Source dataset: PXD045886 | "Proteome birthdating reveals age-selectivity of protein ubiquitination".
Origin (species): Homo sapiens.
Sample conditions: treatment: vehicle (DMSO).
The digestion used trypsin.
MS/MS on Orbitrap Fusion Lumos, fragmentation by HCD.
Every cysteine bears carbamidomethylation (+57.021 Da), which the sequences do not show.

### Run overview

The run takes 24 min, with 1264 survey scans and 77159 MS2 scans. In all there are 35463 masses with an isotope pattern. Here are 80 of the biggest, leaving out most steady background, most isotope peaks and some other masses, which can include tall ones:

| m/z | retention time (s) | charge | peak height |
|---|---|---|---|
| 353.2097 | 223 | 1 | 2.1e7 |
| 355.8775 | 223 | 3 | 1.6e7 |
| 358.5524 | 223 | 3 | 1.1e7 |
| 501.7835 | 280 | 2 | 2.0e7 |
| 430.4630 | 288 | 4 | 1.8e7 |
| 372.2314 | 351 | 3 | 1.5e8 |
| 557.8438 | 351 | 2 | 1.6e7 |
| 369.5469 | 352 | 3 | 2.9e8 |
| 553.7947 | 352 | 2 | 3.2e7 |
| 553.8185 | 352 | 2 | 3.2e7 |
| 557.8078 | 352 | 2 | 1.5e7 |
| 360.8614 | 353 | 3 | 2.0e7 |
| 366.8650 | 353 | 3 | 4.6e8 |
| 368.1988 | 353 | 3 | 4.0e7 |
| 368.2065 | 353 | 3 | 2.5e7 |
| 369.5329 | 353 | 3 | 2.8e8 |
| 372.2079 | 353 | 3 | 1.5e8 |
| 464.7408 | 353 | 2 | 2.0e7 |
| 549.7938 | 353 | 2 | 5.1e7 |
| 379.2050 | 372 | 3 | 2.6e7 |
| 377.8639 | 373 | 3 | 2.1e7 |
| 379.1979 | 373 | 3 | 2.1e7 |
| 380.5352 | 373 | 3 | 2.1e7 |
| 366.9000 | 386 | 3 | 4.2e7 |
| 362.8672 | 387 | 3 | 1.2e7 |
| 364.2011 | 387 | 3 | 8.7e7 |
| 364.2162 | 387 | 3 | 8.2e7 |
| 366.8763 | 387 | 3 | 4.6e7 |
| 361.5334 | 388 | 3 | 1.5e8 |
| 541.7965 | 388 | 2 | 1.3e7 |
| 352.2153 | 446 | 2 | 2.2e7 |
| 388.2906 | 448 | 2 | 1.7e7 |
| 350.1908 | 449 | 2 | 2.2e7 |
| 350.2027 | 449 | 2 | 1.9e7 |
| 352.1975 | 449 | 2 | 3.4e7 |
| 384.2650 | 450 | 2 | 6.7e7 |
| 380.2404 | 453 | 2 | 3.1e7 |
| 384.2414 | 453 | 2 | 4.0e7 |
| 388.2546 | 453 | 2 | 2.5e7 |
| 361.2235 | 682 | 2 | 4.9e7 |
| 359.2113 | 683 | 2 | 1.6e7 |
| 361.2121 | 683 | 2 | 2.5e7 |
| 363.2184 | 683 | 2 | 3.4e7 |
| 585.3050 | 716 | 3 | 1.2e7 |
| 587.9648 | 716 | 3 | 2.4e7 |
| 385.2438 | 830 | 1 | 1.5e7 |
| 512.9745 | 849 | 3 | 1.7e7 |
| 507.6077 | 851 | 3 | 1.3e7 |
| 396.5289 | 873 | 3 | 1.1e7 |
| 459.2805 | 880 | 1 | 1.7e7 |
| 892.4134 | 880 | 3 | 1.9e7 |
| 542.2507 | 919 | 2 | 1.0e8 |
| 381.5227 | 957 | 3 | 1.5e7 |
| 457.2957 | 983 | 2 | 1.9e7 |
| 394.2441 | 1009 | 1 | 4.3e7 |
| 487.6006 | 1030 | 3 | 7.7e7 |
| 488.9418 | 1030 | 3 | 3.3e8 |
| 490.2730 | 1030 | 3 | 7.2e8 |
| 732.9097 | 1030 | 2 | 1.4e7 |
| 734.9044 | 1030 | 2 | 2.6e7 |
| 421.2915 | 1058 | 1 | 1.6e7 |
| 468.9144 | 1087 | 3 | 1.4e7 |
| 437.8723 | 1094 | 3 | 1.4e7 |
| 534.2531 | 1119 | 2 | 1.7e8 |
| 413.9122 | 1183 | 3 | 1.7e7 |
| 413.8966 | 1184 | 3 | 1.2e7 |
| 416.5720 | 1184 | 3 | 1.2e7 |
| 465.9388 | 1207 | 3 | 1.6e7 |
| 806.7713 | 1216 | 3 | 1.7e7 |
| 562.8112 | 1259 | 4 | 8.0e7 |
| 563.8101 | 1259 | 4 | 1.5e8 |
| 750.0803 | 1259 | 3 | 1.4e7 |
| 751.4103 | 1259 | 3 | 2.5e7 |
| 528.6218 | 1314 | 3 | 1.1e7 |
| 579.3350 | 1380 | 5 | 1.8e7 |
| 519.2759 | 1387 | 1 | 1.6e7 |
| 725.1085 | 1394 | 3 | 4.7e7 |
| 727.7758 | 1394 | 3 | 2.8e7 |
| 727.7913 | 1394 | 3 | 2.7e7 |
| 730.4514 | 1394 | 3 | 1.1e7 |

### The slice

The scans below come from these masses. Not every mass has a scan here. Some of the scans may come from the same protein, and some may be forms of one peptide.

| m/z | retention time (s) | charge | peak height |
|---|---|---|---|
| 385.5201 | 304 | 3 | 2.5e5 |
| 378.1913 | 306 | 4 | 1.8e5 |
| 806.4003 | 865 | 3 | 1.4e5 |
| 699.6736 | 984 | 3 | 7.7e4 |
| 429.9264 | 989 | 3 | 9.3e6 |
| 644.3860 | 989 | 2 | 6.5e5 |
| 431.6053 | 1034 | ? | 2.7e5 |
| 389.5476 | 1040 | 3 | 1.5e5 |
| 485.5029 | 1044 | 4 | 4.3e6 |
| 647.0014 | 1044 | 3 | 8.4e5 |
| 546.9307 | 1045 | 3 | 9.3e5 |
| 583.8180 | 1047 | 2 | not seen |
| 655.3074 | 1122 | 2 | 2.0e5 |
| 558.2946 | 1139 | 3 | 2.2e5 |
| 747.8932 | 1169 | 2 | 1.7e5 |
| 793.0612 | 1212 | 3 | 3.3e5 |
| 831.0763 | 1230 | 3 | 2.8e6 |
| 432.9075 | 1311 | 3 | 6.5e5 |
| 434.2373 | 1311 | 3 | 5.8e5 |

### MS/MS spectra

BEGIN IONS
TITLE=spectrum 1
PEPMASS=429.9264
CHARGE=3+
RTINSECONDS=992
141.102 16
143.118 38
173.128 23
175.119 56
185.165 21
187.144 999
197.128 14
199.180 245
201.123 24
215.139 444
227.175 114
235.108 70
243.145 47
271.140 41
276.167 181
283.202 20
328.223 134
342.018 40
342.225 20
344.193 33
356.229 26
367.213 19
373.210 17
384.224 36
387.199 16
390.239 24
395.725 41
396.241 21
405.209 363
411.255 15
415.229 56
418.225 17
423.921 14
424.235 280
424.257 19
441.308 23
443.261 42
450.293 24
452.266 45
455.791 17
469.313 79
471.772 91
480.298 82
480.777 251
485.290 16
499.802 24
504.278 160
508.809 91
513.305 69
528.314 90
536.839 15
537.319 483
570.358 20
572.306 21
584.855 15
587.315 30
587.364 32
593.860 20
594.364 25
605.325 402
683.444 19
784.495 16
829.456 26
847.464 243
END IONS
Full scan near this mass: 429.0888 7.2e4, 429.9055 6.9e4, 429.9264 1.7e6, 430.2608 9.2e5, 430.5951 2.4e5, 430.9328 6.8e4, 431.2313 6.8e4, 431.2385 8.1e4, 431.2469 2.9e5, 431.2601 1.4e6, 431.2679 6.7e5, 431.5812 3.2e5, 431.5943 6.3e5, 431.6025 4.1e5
Leading candidate: TLLIK[GG]TVETR (99%)
What each peak is: int. TV-28 173.128, y1 175.119, a2 187.144, b2-18 197.128, int. LL-28 199.180, int. TV 201.123, b2 215.139, int. LL 227.175, y2 276.167, b3 328.223, b5^2 342.225, int. K[GG]T 344.193, int. IK[GG] 356.229, y3-18 387.199, y9^3 396.241, y3 405.209, y6-18^2 415.229, prec-18^3 423.921, y6^2 424.235, prec-18^3+i 424.257, b4 441.308, int. K[GG]TV 443.261, int. LIK[GG] 469.313, y7-18^2 471.772, y7^2 480.777, y4 504.278, y8-18^2 528.314, y8^2 537.319, int. LIK[GG]T 570.358, int. K[GG]TVE 572.306, y9-18^2 584.855, y5-18 587.315, y9^2 593.860, y9^2+i 594.364, y5 605.325, b5 683.444, b6 784.495, y6-18 829.456, y6 847.464

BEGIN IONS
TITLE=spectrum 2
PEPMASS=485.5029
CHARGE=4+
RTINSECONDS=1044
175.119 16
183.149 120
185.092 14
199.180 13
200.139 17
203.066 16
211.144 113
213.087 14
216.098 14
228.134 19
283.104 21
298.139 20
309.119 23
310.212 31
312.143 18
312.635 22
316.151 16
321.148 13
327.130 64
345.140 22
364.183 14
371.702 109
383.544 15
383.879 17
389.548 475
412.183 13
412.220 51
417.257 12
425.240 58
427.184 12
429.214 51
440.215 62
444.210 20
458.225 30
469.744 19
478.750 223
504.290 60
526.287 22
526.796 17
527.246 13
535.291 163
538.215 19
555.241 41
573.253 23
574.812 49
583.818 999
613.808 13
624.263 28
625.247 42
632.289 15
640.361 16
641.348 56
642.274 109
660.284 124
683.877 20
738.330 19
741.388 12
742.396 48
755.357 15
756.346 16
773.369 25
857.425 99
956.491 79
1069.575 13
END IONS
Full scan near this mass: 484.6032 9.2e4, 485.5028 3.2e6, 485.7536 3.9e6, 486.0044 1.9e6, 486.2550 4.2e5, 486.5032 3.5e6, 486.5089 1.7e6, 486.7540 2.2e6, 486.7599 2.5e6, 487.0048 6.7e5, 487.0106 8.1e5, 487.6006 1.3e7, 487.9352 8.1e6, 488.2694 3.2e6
Leading candidate: ETNLDSLPLVDTHSK[GG]R (99%)
What each peak is: y1 175.119, int. LP-28 183.149, int. NL-28 200.139, int. DS 203.066, int. LP 211.144, b2-18 213.087, int. TN 216.098, int. NL 228.134, int. LDS-18 298.139, int. PLV 310.212, int. LDS 316.151, b3-18 327.130, b3 345.140, y5^2 371.702, y9^3 389.548, y2 417.257, int. PLVD 425.240, y6^2 429.214, b4-18 440.215, int. TNLD 444.210, b4 458.225, y7-18^2 469.744, y7^2 478.750, y3 504.290, y8-18^2 526.287, y8^2 535.291, b5-18 555.241, b5 573.253, y9-18^2 574.812, y9^2 583.818, a6 632.289, y10^2 640.361, y4 641.348, b6-18 642.274, b6 660.284, y11^2 683.877, y12^2 741.388, y5 742.396, b7-18 755.357, b7-17 756.346, b7 773.369, y6 857.425, y7 956.491, y8 1069.575

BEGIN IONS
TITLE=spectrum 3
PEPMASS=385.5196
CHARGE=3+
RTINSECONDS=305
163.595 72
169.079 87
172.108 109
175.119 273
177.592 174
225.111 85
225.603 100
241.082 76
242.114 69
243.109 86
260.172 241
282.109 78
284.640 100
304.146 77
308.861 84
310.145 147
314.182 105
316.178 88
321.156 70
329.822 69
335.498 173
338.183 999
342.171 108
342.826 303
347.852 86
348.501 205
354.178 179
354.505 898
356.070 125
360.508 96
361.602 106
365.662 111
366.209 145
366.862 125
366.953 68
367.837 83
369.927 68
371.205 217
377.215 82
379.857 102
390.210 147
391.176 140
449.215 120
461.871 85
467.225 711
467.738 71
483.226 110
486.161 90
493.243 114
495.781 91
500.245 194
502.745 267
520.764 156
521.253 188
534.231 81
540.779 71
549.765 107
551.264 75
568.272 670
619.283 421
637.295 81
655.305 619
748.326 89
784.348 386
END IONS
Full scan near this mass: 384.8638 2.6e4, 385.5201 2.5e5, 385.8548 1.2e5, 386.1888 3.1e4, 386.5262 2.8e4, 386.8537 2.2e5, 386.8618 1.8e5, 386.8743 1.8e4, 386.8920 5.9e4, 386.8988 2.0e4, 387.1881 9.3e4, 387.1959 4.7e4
Leading candidate: K[GG]QESTEYR (99%)
What each peak is: y1 175.119, b2-17^2 177.592, y3-18^2 225.111, y3-17^2 225.603, b3-17^2 242.114, y4^2 284.640, y2-17 321.156, y2 338.183, b2-17 354.178, b2 371.205, y3-18 449.215, y3 467.225, b3 500.245, y4 568.272, y5-18 637.295, y5 655.305, y6 784.348

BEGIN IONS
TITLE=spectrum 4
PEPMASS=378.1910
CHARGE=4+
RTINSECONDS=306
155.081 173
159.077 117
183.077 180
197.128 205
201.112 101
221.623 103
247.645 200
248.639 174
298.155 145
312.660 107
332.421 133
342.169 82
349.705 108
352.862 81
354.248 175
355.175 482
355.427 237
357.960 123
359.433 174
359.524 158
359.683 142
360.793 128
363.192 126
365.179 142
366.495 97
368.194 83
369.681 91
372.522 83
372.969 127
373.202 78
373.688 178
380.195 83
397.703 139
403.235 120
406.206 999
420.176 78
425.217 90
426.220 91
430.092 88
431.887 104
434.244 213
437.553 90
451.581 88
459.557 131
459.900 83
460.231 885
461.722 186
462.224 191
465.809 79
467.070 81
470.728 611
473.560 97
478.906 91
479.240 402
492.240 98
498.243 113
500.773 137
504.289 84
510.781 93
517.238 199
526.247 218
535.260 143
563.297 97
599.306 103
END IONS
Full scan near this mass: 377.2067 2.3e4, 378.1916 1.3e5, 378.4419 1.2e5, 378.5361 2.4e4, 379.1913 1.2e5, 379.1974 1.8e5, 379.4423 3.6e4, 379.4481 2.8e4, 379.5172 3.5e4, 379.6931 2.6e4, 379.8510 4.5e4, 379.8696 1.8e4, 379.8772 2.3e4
Leading candidate: QAK[GG]QESTEYRR (98%)
What each peak is: b2-17 183.077, b3^2 221.623, y3^2 247.645, prec-18^4 373.688, y6^2 406.206, b3-17 425.217, y9^3 437.553, y7-18^2 461.722, y7-18^2+i 462.224, y7^2 470.728, y8-17^2 526.247

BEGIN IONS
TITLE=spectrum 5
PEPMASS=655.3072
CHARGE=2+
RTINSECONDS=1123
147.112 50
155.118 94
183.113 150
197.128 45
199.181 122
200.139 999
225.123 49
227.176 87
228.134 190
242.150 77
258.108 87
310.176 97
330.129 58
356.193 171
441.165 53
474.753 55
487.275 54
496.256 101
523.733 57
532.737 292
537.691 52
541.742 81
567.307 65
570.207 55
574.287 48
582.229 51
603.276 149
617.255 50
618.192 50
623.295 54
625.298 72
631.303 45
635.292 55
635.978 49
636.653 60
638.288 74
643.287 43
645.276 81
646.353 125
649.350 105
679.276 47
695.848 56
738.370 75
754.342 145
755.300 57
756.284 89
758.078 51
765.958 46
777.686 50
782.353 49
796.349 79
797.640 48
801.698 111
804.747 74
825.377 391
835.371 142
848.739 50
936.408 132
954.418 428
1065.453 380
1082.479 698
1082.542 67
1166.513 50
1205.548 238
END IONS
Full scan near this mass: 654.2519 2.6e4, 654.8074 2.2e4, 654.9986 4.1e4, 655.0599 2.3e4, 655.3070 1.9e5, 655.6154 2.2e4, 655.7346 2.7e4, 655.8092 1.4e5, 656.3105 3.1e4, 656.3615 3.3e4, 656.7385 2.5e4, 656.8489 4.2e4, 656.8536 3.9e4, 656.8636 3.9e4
Leading candidate: NLQEAEEWYK (99%)
What each peak is: y1 147.112, a2 200.139, b2 228.134, int. LQ 242.150, int. QE 258.108, y2 310.176, int. EAE 330.129, b3 356.193, y3 496.256, y8-18^2 532.737, y8^2 541.742, y4 625.298, y5 754.342, b7-18 796.349, y6 825.377, y7-18 936.408, y7 954.418, y8-17 1065.453, y8 1082.479

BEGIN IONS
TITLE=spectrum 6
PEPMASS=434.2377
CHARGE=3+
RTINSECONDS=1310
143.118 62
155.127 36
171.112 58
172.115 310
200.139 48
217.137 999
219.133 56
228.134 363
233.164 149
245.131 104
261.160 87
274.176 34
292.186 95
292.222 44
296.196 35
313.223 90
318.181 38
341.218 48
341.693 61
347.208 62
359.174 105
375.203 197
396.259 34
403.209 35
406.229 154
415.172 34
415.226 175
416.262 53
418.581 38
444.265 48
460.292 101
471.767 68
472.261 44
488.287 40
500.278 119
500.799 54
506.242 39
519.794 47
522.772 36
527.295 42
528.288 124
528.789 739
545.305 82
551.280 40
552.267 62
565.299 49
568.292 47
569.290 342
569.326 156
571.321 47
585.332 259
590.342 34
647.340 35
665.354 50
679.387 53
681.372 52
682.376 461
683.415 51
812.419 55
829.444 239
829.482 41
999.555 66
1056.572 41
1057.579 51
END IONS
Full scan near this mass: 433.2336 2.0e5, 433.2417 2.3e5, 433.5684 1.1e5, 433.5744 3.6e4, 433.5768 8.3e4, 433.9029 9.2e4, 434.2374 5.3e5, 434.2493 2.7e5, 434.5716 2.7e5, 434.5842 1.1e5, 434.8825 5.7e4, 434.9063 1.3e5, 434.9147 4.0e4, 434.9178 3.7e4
Leading candidate: MIGGLFIYNHK[Label:13C(6)15N(2)] (99%)
What each peak is: int. IG-28 143.118, y1 155.127, int. IG 171.112, a2 217.137, int. IGG 228.134, int. LF-28 233.164, b2 245.131, int. LF 261.160, y2-18 274.176, y2 292.186, int. GLF 318.181, int. IGGL 341.218, y5^2 341.693, b4 359.174, int. GGLF 375.203, y3 406.229, int. YNH 415.172, y6^2 415.226, a5 444.265, y7^2 471.767, b5 472.261, y8^2 500.278, y9^2 528.789, y4-18 551.280, y4-17 552.267, y4 569.290, y10^2 585.332, y5-17 665.354, y5 682.376, y6-17 812.419, y6 829.444, y8 999.555, y9 1056.572, y9+i 1057.579

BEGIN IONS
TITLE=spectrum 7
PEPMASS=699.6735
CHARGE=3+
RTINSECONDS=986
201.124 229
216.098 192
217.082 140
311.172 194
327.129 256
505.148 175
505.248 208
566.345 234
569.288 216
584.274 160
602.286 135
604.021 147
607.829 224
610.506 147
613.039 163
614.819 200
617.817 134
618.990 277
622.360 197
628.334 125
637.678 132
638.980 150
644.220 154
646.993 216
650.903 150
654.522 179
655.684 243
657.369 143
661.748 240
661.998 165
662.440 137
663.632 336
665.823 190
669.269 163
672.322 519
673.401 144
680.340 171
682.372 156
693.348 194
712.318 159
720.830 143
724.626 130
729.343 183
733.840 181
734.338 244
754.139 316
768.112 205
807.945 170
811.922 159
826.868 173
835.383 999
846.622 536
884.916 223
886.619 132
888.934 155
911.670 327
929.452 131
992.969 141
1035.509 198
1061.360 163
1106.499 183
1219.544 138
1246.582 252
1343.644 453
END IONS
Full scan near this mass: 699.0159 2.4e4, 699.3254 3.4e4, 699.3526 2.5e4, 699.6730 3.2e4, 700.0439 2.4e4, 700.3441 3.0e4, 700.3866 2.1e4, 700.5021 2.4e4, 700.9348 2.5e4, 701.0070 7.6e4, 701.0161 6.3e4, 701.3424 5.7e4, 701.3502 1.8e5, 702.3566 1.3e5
Leading candidate: LSQVPDNPPDYQK[GG]YYR (90%)
What each peak is: b2 201.124, b3-18 311.172, int. PDN 327.129, y9^2 672.322, y10-17^2 720.830, y10^2 729.343, y12-17^2 826.868, y12^2 835.383, y13^2 884.916, y8 1246.582, y9 1343.644

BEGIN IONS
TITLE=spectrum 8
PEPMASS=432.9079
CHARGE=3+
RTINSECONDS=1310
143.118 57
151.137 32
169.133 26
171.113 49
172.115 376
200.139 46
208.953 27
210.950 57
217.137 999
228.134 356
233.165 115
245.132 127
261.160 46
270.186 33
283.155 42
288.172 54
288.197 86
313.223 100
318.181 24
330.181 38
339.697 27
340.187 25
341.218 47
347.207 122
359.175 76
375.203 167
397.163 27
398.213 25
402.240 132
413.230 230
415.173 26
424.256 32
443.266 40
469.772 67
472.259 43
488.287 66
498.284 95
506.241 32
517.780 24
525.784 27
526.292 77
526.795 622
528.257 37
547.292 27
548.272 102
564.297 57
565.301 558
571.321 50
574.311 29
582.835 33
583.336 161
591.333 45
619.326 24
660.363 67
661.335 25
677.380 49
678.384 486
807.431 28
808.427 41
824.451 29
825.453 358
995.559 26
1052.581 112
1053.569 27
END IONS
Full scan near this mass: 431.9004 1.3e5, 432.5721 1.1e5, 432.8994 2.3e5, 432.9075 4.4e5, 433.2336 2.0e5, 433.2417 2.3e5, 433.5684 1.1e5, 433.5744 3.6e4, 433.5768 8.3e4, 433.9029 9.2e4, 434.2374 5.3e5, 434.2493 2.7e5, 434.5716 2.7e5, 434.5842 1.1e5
Against scan 6, this peptide measures about 3.99 Da lighter. The peaks in common include that scan's b2, b4 and b5. Shifted by that mass: scan 6's y1 to 151.137, y2 to 288.197, y3 to 402.240, y4 to 565.301, y5 to 678.384.
Leading candidate: MIGGLFIYNHK[Label:2H(4)] (99%)
What each peak is: int. IG-28 143.118, y1 151.137, int. IG 171.113, a2 217.137, int. IGG 228.134, int. LF-28 233.165, b2 245.132, int. LF 261.160, y2-18 270.186, y4^2 283.155, y2 288.197, int. GLF 318.181, y5^2 339.697, int. IGGL 341.218, b4 359.175, int. GGLF 375.203, y3 402.240, y6^2 413.230, int. YNH 415.173, y7^2 469.772, b5 472.259, y8^2 498.284, y9^2 526.795, int. IYNH 528.257, y4-18 547.292, y4-17 548.272, y4 565.301, y10^2 583.336, a6 591.333, b6 619.326, y5 678.384, y6-17 808.427, y6 825.453, y8 995.559, y9 1052.581

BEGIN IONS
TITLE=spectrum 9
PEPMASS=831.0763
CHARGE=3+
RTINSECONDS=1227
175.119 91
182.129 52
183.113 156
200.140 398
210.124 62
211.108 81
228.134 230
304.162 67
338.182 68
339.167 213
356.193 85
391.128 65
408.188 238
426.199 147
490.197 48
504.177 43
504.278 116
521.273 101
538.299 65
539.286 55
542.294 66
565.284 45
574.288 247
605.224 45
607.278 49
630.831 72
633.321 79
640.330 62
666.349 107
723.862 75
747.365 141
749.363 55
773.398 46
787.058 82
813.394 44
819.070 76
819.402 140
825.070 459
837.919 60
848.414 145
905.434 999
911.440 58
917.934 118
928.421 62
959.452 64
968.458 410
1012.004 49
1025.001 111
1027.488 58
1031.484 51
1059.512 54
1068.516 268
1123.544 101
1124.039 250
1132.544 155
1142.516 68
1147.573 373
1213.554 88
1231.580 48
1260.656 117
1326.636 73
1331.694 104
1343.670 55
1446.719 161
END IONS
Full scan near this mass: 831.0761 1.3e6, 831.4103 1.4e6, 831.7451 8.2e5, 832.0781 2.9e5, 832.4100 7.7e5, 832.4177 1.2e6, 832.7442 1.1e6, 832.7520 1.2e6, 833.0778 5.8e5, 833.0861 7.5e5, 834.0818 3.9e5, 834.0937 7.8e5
Leading candidate: QVQSLTCEVDALK[GG]GTNESLER (99%)
What each peak is: y1 175.119, a2 200.140, b2-18 210.124, b2-17 211.108, b2 228.134, y2 304.162, b3-18 338.182, b3-17 339.167, b3 356.193, int. TCE 391.128, b4-17 426.199, int. TCEV 490.197, int. CEVD 504.177, y4 504.278, b5-18 538.299, b5-17 539.286, int. DALK[GG] 542.294, y9-18^2 565.284, y9^2 574.288, y10^2 630.831, y5 633.321, b6-17 640.330, y11^2 666.349, y12^2 723.862, y6 747.365, y13^2 773.398, b14-18^2 813.394, prec-18^3 825.070, y14^2 837.919, y7 848.414, y8 905.434, y15^2 917.934, b8-18 928.421, y16-18^2 959.452, y16^2 968.458, y17^2 1025.001, b9-18 1027.488, y18-18^2 1059.512, y18^2 1068.516, y19-18^2 1123.544, y19-17^2 1124.039, y19^2 1132.544, b10-18 1142.516, y9 1147.573, b11-18 1213.554, y10 1260.656, b12-18 1326.636, y11 1331.694, y12 1446.719

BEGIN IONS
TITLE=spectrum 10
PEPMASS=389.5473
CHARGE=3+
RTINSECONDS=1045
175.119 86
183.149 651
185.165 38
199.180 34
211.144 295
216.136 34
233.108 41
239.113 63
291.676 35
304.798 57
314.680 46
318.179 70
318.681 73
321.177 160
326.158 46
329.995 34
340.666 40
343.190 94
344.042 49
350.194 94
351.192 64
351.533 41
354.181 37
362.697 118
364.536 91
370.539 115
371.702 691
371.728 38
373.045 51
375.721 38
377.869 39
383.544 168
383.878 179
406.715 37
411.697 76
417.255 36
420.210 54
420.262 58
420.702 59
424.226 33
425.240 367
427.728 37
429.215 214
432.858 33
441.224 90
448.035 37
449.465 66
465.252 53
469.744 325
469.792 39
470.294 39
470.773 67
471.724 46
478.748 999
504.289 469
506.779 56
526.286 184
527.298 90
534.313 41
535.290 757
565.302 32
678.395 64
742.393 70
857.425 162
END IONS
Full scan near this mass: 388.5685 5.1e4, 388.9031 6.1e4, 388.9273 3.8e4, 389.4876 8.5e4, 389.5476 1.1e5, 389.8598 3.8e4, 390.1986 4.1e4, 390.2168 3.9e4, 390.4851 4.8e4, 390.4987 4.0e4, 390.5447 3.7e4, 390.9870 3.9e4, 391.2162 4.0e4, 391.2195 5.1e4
Compared with scan 2, the neutral mass is about 772.36 Da lighter. The peaks in common include that scan's y2, y3, y5, y5^2, y6, y6^2, y7^2 and y8^2.
Leading candidate: PLVDTHSK[GG]R (99%)
What each peak is: y1 175.119, a2 183.149, b2 211.144, int. TH 239.113, y4^2 321.177, y5-18^2 362.697, y5^2 371.702, prec-18^3 383.544, prec-18^3+i 383.878, y2 417.255, y6-18^2 420.210, y6-17^2 420.702, b4 425.240, y6^2 429.215, y7-18^2 469.744, y7^2 478.748, y3 504.289, b5 526.286, y8^2 535.290, y5 742.393, y6 857.425

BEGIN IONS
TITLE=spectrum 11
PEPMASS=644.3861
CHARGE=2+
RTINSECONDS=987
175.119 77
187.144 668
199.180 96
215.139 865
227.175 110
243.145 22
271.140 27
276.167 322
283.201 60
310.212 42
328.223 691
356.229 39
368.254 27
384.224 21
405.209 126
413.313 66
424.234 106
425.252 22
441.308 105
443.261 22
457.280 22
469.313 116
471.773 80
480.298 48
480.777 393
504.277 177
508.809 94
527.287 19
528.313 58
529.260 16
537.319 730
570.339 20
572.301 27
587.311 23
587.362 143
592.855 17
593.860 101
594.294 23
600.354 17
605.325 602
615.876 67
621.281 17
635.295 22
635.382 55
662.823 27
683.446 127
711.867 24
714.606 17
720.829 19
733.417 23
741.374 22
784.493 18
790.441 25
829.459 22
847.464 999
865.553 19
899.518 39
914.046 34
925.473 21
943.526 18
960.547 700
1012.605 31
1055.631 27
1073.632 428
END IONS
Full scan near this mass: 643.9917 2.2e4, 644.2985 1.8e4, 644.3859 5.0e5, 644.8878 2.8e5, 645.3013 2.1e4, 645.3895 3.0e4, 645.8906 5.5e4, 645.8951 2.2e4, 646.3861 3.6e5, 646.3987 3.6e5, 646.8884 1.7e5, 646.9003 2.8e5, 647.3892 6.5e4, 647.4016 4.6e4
Same neutral mass as scan 1, in a different charge state and at about the same time. The peaks in common include scan 1's y3, y4, y5, y6, y6^2, y7^2, y8^2 and y9^2.
Leading candidate: TLLIK[GG]TVETR (99%)
What each peak is: y1 175.119, a2 187.144, int. LL-28 199.180, b2 215.139, int. LL 227.175, y2 276.167, b3-18 310.212, b3 328.223, int. IK[GG] 356.229, y3 405.209, a4 413.313, y6^2 424.234, int. K[GG]TV-18 425.252, b4 441.308, int. K[GG]TV 443.261, int. IK[GG]T 457.280, int. LIK[GG] 469.313, y7-18^2 471.773, y7^2 480.777, y4 504.277, y8-18^2 528.313, y8^2 537.319, int. K[GG]TVE 572.301, y5-18 587.311, y9^2 593.860, y5 605.325, prec-18^2 635.382, b5 683.446, b6 784.493, y6-18 829.459, y6 847.464, b7-18 865.553, y7-17 943.526, y7 960.547, b8 1012.605, y8 1073.632

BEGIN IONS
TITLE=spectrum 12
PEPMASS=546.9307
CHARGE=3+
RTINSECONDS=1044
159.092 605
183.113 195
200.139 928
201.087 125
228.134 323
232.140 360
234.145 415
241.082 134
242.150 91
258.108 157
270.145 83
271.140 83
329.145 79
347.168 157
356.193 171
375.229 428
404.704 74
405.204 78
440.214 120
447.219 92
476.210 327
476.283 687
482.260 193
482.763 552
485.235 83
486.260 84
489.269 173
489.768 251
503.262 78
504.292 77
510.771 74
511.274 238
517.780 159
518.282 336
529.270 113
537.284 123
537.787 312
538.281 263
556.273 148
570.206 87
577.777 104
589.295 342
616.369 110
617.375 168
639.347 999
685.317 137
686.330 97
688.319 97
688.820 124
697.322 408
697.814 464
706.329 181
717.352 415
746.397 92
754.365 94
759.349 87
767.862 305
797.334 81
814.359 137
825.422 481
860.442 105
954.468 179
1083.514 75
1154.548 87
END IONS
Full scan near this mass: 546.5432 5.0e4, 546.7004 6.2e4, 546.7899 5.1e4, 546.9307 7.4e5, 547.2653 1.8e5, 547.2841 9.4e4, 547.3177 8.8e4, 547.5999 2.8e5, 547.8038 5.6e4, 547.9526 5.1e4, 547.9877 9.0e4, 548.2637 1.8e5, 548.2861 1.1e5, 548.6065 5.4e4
Relative to scan 5, the neutral mass is about 329.17 Da heavier. Shared peaks include that scan's b2 and b3. Moved by the same mass: scan 5's y1 to 476.283 (y3 here), y2 to 639.347 (y4 here), y3 to 825.422 (y5 here), y4 to 954.468 (y6 here), y5 to 1083.514 (y7 here).
Leading candidate: NLQEAEEWYK[GG]SK (99%)
What each peak is: imm. W 159.092, a2 200.139, int. EA 201.087, b2 228.134, y2 234.145, int. LQ 242.150, int. QE 258.108, int. QEA 329.145, b3 356.193, y5-17^2 404.704, y3 476.283, b4 485.235, b5 556.273, y8^2 577.777, y4 639.347, b6 685.317, y10-18^2 697.322, y10-17^2 697.814, y10^2 706.329, y11-17^2 754.365, b7-17 797.334, b7 814.359, y5 825.422, y6 954.468, y7 1083.514, y8 1154.548

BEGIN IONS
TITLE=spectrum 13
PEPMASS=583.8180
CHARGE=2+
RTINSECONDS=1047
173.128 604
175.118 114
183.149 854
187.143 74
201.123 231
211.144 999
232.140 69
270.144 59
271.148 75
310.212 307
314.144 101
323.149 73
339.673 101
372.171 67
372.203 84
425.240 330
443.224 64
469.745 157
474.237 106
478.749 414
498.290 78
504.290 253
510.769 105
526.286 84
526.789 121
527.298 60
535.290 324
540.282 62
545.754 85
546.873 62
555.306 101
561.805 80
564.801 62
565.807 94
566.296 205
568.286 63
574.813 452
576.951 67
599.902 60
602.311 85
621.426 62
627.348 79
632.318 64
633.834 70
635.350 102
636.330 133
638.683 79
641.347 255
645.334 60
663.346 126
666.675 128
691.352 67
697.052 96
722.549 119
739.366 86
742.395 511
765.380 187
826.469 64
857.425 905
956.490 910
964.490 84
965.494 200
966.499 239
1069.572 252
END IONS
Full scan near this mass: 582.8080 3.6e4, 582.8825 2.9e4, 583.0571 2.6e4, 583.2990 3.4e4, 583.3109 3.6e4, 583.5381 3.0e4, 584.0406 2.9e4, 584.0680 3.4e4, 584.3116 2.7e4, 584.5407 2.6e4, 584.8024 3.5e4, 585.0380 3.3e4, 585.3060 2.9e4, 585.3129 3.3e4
Same neutral mass as scan 10, in a different charge state and at about the same time. Shared peaks include scan 10's b4, b5, y1, y3, y5, y6, y7^2 and y8^2.
Leading candidate: PLVDTHSK[GG]R (99%)
What each peak is: y1 175.118, a2 183.149, b2 211.144, b3 310.212, b4 425.240, y7-18^2 469.745, y7^2 478.749, a5 498.290, y3 504.290, b5 526.286, y8^2 535.290, int. THSK[GG] 568.286, prec-18^2 574.813, a6 635.350, y4 641.347, b6-18 645.334, b6 663.346, y5 742.395, y6 857.425, y7 956.490, y8 1069.572

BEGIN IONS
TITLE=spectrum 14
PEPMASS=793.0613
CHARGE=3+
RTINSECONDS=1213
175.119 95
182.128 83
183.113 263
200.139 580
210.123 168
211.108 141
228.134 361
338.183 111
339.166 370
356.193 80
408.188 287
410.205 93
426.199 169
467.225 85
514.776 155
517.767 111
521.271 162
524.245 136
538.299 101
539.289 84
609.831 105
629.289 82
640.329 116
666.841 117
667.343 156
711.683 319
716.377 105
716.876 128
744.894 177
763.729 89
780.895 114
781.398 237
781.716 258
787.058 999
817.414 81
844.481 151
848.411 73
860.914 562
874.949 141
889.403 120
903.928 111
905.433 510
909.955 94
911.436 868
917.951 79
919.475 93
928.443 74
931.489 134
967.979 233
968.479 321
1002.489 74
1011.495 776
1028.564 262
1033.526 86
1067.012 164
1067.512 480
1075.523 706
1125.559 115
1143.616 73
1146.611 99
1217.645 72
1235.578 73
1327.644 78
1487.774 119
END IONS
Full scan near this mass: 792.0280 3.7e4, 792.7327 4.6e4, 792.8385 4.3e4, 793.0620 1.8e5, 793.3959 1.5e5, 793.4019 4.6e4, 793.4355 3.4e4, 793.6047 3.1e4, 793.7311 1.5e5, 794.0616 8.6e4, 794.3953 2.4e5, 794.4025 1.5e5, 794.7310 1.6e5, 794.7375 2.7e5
Relative to scan 9, the neutral mass is about 114.05 Da lighter. Shared peaks include that scan's b2, b3, y1, y7 and y8. Shifted by that mass, divided by the ion's charge: that scan's y9 to 1033.526, y10 to 1146.611, y11 to 1217.645, y12^2 to 666.841, y13^2 to 716.377.
Leading candidate: QVQSLTCEVDALKGTNESLER (99%)
What each peak is: y1 175.119, a2 200.139, b2-18 210.123, b2-17 211.108, b2 228.134, b3-18 338.183, b3-17 339.166, b3 356.193, b4-17 426.199, b5-18 538.299, b6-17 640.329, y12^2 666.841, y12^2+i 667.343, y13^2 716.377, y13^2+i 716.876, y14^2 780.895, prec-18^3 787.058, y7 848.411, y15^2 860.914, y8 905.433, y16^2 911.436, b17-18^2 928.443, y17^2 967.979, y17^2+i 968.479, y18-18^2 1002.489, y18^2 1011.495, y9 1033.526, y19-17^2 1067.012, y19^2 1075.523, y10 1146.611, y11 1217.645

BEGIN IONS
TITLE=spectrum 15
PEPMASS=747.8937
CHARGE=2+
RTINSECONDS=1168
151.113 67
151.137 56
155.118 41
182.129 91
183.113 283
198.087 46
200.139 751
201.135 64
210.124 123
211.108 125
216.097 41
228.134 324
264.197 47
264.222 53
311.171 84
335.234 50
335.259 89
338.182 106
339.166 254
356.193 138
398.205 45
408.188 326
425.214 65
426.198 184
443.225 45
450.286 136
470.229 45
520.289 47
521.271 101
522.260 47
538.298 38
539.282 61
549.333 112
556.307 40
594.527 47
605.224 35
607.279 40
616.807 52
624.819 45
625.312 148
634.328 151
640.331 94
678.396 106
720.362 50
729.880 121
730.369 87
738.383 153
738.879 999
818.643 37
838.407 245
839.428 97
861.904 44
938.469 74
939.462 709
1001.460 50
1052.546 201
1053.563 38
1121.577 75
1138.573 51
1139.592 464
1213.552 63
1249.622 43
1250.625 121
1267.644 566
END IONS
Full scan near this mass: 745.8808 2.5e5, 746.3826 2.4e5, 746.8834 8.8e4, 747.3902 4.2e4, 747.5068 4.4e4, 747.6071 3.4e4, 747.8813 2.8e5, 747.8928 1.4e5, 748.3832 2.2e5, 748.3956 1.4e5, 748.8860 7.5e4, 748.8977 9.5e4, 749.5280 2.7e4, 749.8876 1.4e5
Relative to scan 14, this peptide measures about 882.39 Da lighter. The peaks in common include scan 14's b2 and b3. Moved by the same mass, divided by the ion's charge: scan 14's y9 to 151.137 (y1 here), y10 to 264.222 (y2 here), y11 to 335.259 (y3 here), y19^2 to 634.328 (y11^2 here).
Leading candidate: QVQSLTCEVDALK[Label:2H(4)] (99%)
What each peak is: y1 151.137, int. QS-18 198.087, a2 200.139, b2-18 210.124, b2-17 211.108, int. QS 216.097, b2 228.134, y2 264.222, y3 335.259, b3-18 338.182, b3-17 339.166, b3 356.193, b4-18 425.214, b4-17 426.198, b4 443.225, y4 450.286, b5-18 538.298, b5-17 539.282, b5 556.307, y11^2 634.328, b6-17 640.331, y6 678.396, prec-18^2 738.879, y10-18 1121.577, y10 1139.592, b11-18 1213.552, y11-17 1250.625, y11 1267.644

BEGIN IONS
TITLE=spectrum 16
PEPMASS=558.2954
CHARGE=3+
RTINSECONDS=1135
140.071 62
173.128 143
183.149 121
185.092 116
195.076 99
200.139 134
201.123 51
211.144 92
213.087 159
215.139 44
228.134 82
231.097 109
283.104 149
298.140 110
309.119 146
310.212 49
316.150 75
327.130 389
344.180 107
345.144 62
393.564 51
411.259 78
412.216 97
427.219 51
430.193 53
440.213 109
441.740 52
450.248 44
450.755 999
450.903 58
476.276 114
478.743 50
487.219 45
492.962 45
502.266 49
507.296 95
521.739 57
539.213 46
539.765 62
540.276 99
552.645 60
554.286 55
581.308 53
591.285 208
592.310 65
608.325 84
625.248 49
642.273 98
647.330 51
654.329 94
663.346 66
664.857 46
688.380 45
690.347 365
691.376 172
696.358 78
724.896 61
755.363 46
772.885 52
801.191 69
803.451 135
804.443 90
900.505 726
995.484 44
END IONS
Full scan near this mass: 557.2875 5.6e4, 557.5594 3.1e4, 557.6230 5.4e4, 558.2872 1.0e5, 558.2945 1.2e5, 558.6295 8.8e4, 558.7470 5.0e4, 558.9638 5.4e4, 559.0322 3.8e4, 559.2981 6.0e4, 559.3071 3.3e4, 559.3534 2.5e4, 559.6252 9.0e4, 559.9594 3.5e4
Compared with scan 2, this peptide measures about 266.12 Da lighter. Recurring here: scan 2's b3. Moved by the same mass, divided by the ion's charge: that scan's y5 to 476.276 (y4 here), y8 to 803.451 (y7 here), y9^2 to 450.755 (y8^2 here), y10^2 to 507.296 (y9^2 here), y12^2 to 608.325 (y11^2 here).
Leading candidate: ETNLDSLPLVDTHSK[Label:2H(4)] (99%)
What each peak is: int. SL-28 173.128, int. LP-28 183.149, int. NL-28 200.139, int. SL 201.123, int. LP 211.144, b2-18 213.087, int. NL 228.134, b2 231.097, int. LDS-18 298.140, int. PLV 310.212, int. LDS 316.150, b3-18 327.130, b3 345.144, int. SLPL 411.259, int. NLDS 430.193, b4-18 440.213, y8^2 450.755, y4 476.276, y9^2 507.296, y11^2 608.325, b6-18 642.273, int. PLVDTH 663.346, b7-18 755.363, y7 803.451, y8 900.505

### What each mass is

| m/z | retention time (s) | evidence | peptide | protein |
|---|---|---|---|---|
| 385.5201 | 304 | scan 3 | K[GG]QESTEYR | VIM |
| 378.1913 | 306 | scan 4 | QAK[GG]QESTEYRR | VIM |
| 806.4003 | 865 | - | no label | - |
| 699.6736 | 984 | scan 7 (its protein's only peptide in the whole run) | LSQVPDNPPDYQK[GG]YYR | LSS (rests on one peptide) |
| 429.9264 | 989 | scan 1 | TLLIK[GG]TVETR | VIM |
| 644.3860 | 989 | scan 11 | TLLIK[GG]TVETR | VIM |
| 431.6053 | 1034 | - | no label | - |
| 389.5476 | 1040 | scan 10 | PLVDTHSK[GG]R | VIM |
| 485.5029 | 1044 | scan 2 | ETNLDSLPLVDTHSK[GG]R | VIM |
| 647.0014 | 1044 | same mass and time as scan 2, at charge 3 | ETNLDSLPLVDTHSK[GG]R | VIM |
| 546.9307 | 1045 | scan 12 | NLQEAEEWYK[GG]SK | VIM (or a close relative) |
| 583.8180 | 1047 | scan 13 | PLVDTHSK[GG]R | VIM |
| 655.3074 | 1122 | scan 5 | NLQEAEEWYK | VIM (or a close relative) |
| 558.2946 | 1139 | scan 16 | ETNLDSLPLVDTHSK[Label:2H(4)] | VIM |
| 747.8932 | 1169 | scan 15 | QVQSLTCEVDALK[Label:2H(4)] | VIM |
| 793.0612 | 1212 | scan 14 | QVQSLTCEVDALKGTNESLER | VIM |
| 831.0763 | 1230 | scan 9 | QVQSLTCEVDALK[GG]GTNESLER | VIM |
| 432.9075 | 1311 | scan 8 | MIGGLFIYNHK[Label:2H(4)] | AP2M1 |
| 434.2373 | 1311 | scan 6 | MIGGLFIYNHK[Label:13C(6)15N(2)] | AP2M1 |

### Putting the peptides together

- Scans 1, 2, 3, 4, 5, 9, 10, 11, 12, 13, 14, 15 and 16: 10 peptides of Vimentin (VIM, P08670). These scans cover residues 283-294, 311-342 and 425-450 of its 466 residues. 2 of the peptides could also come from a close relative.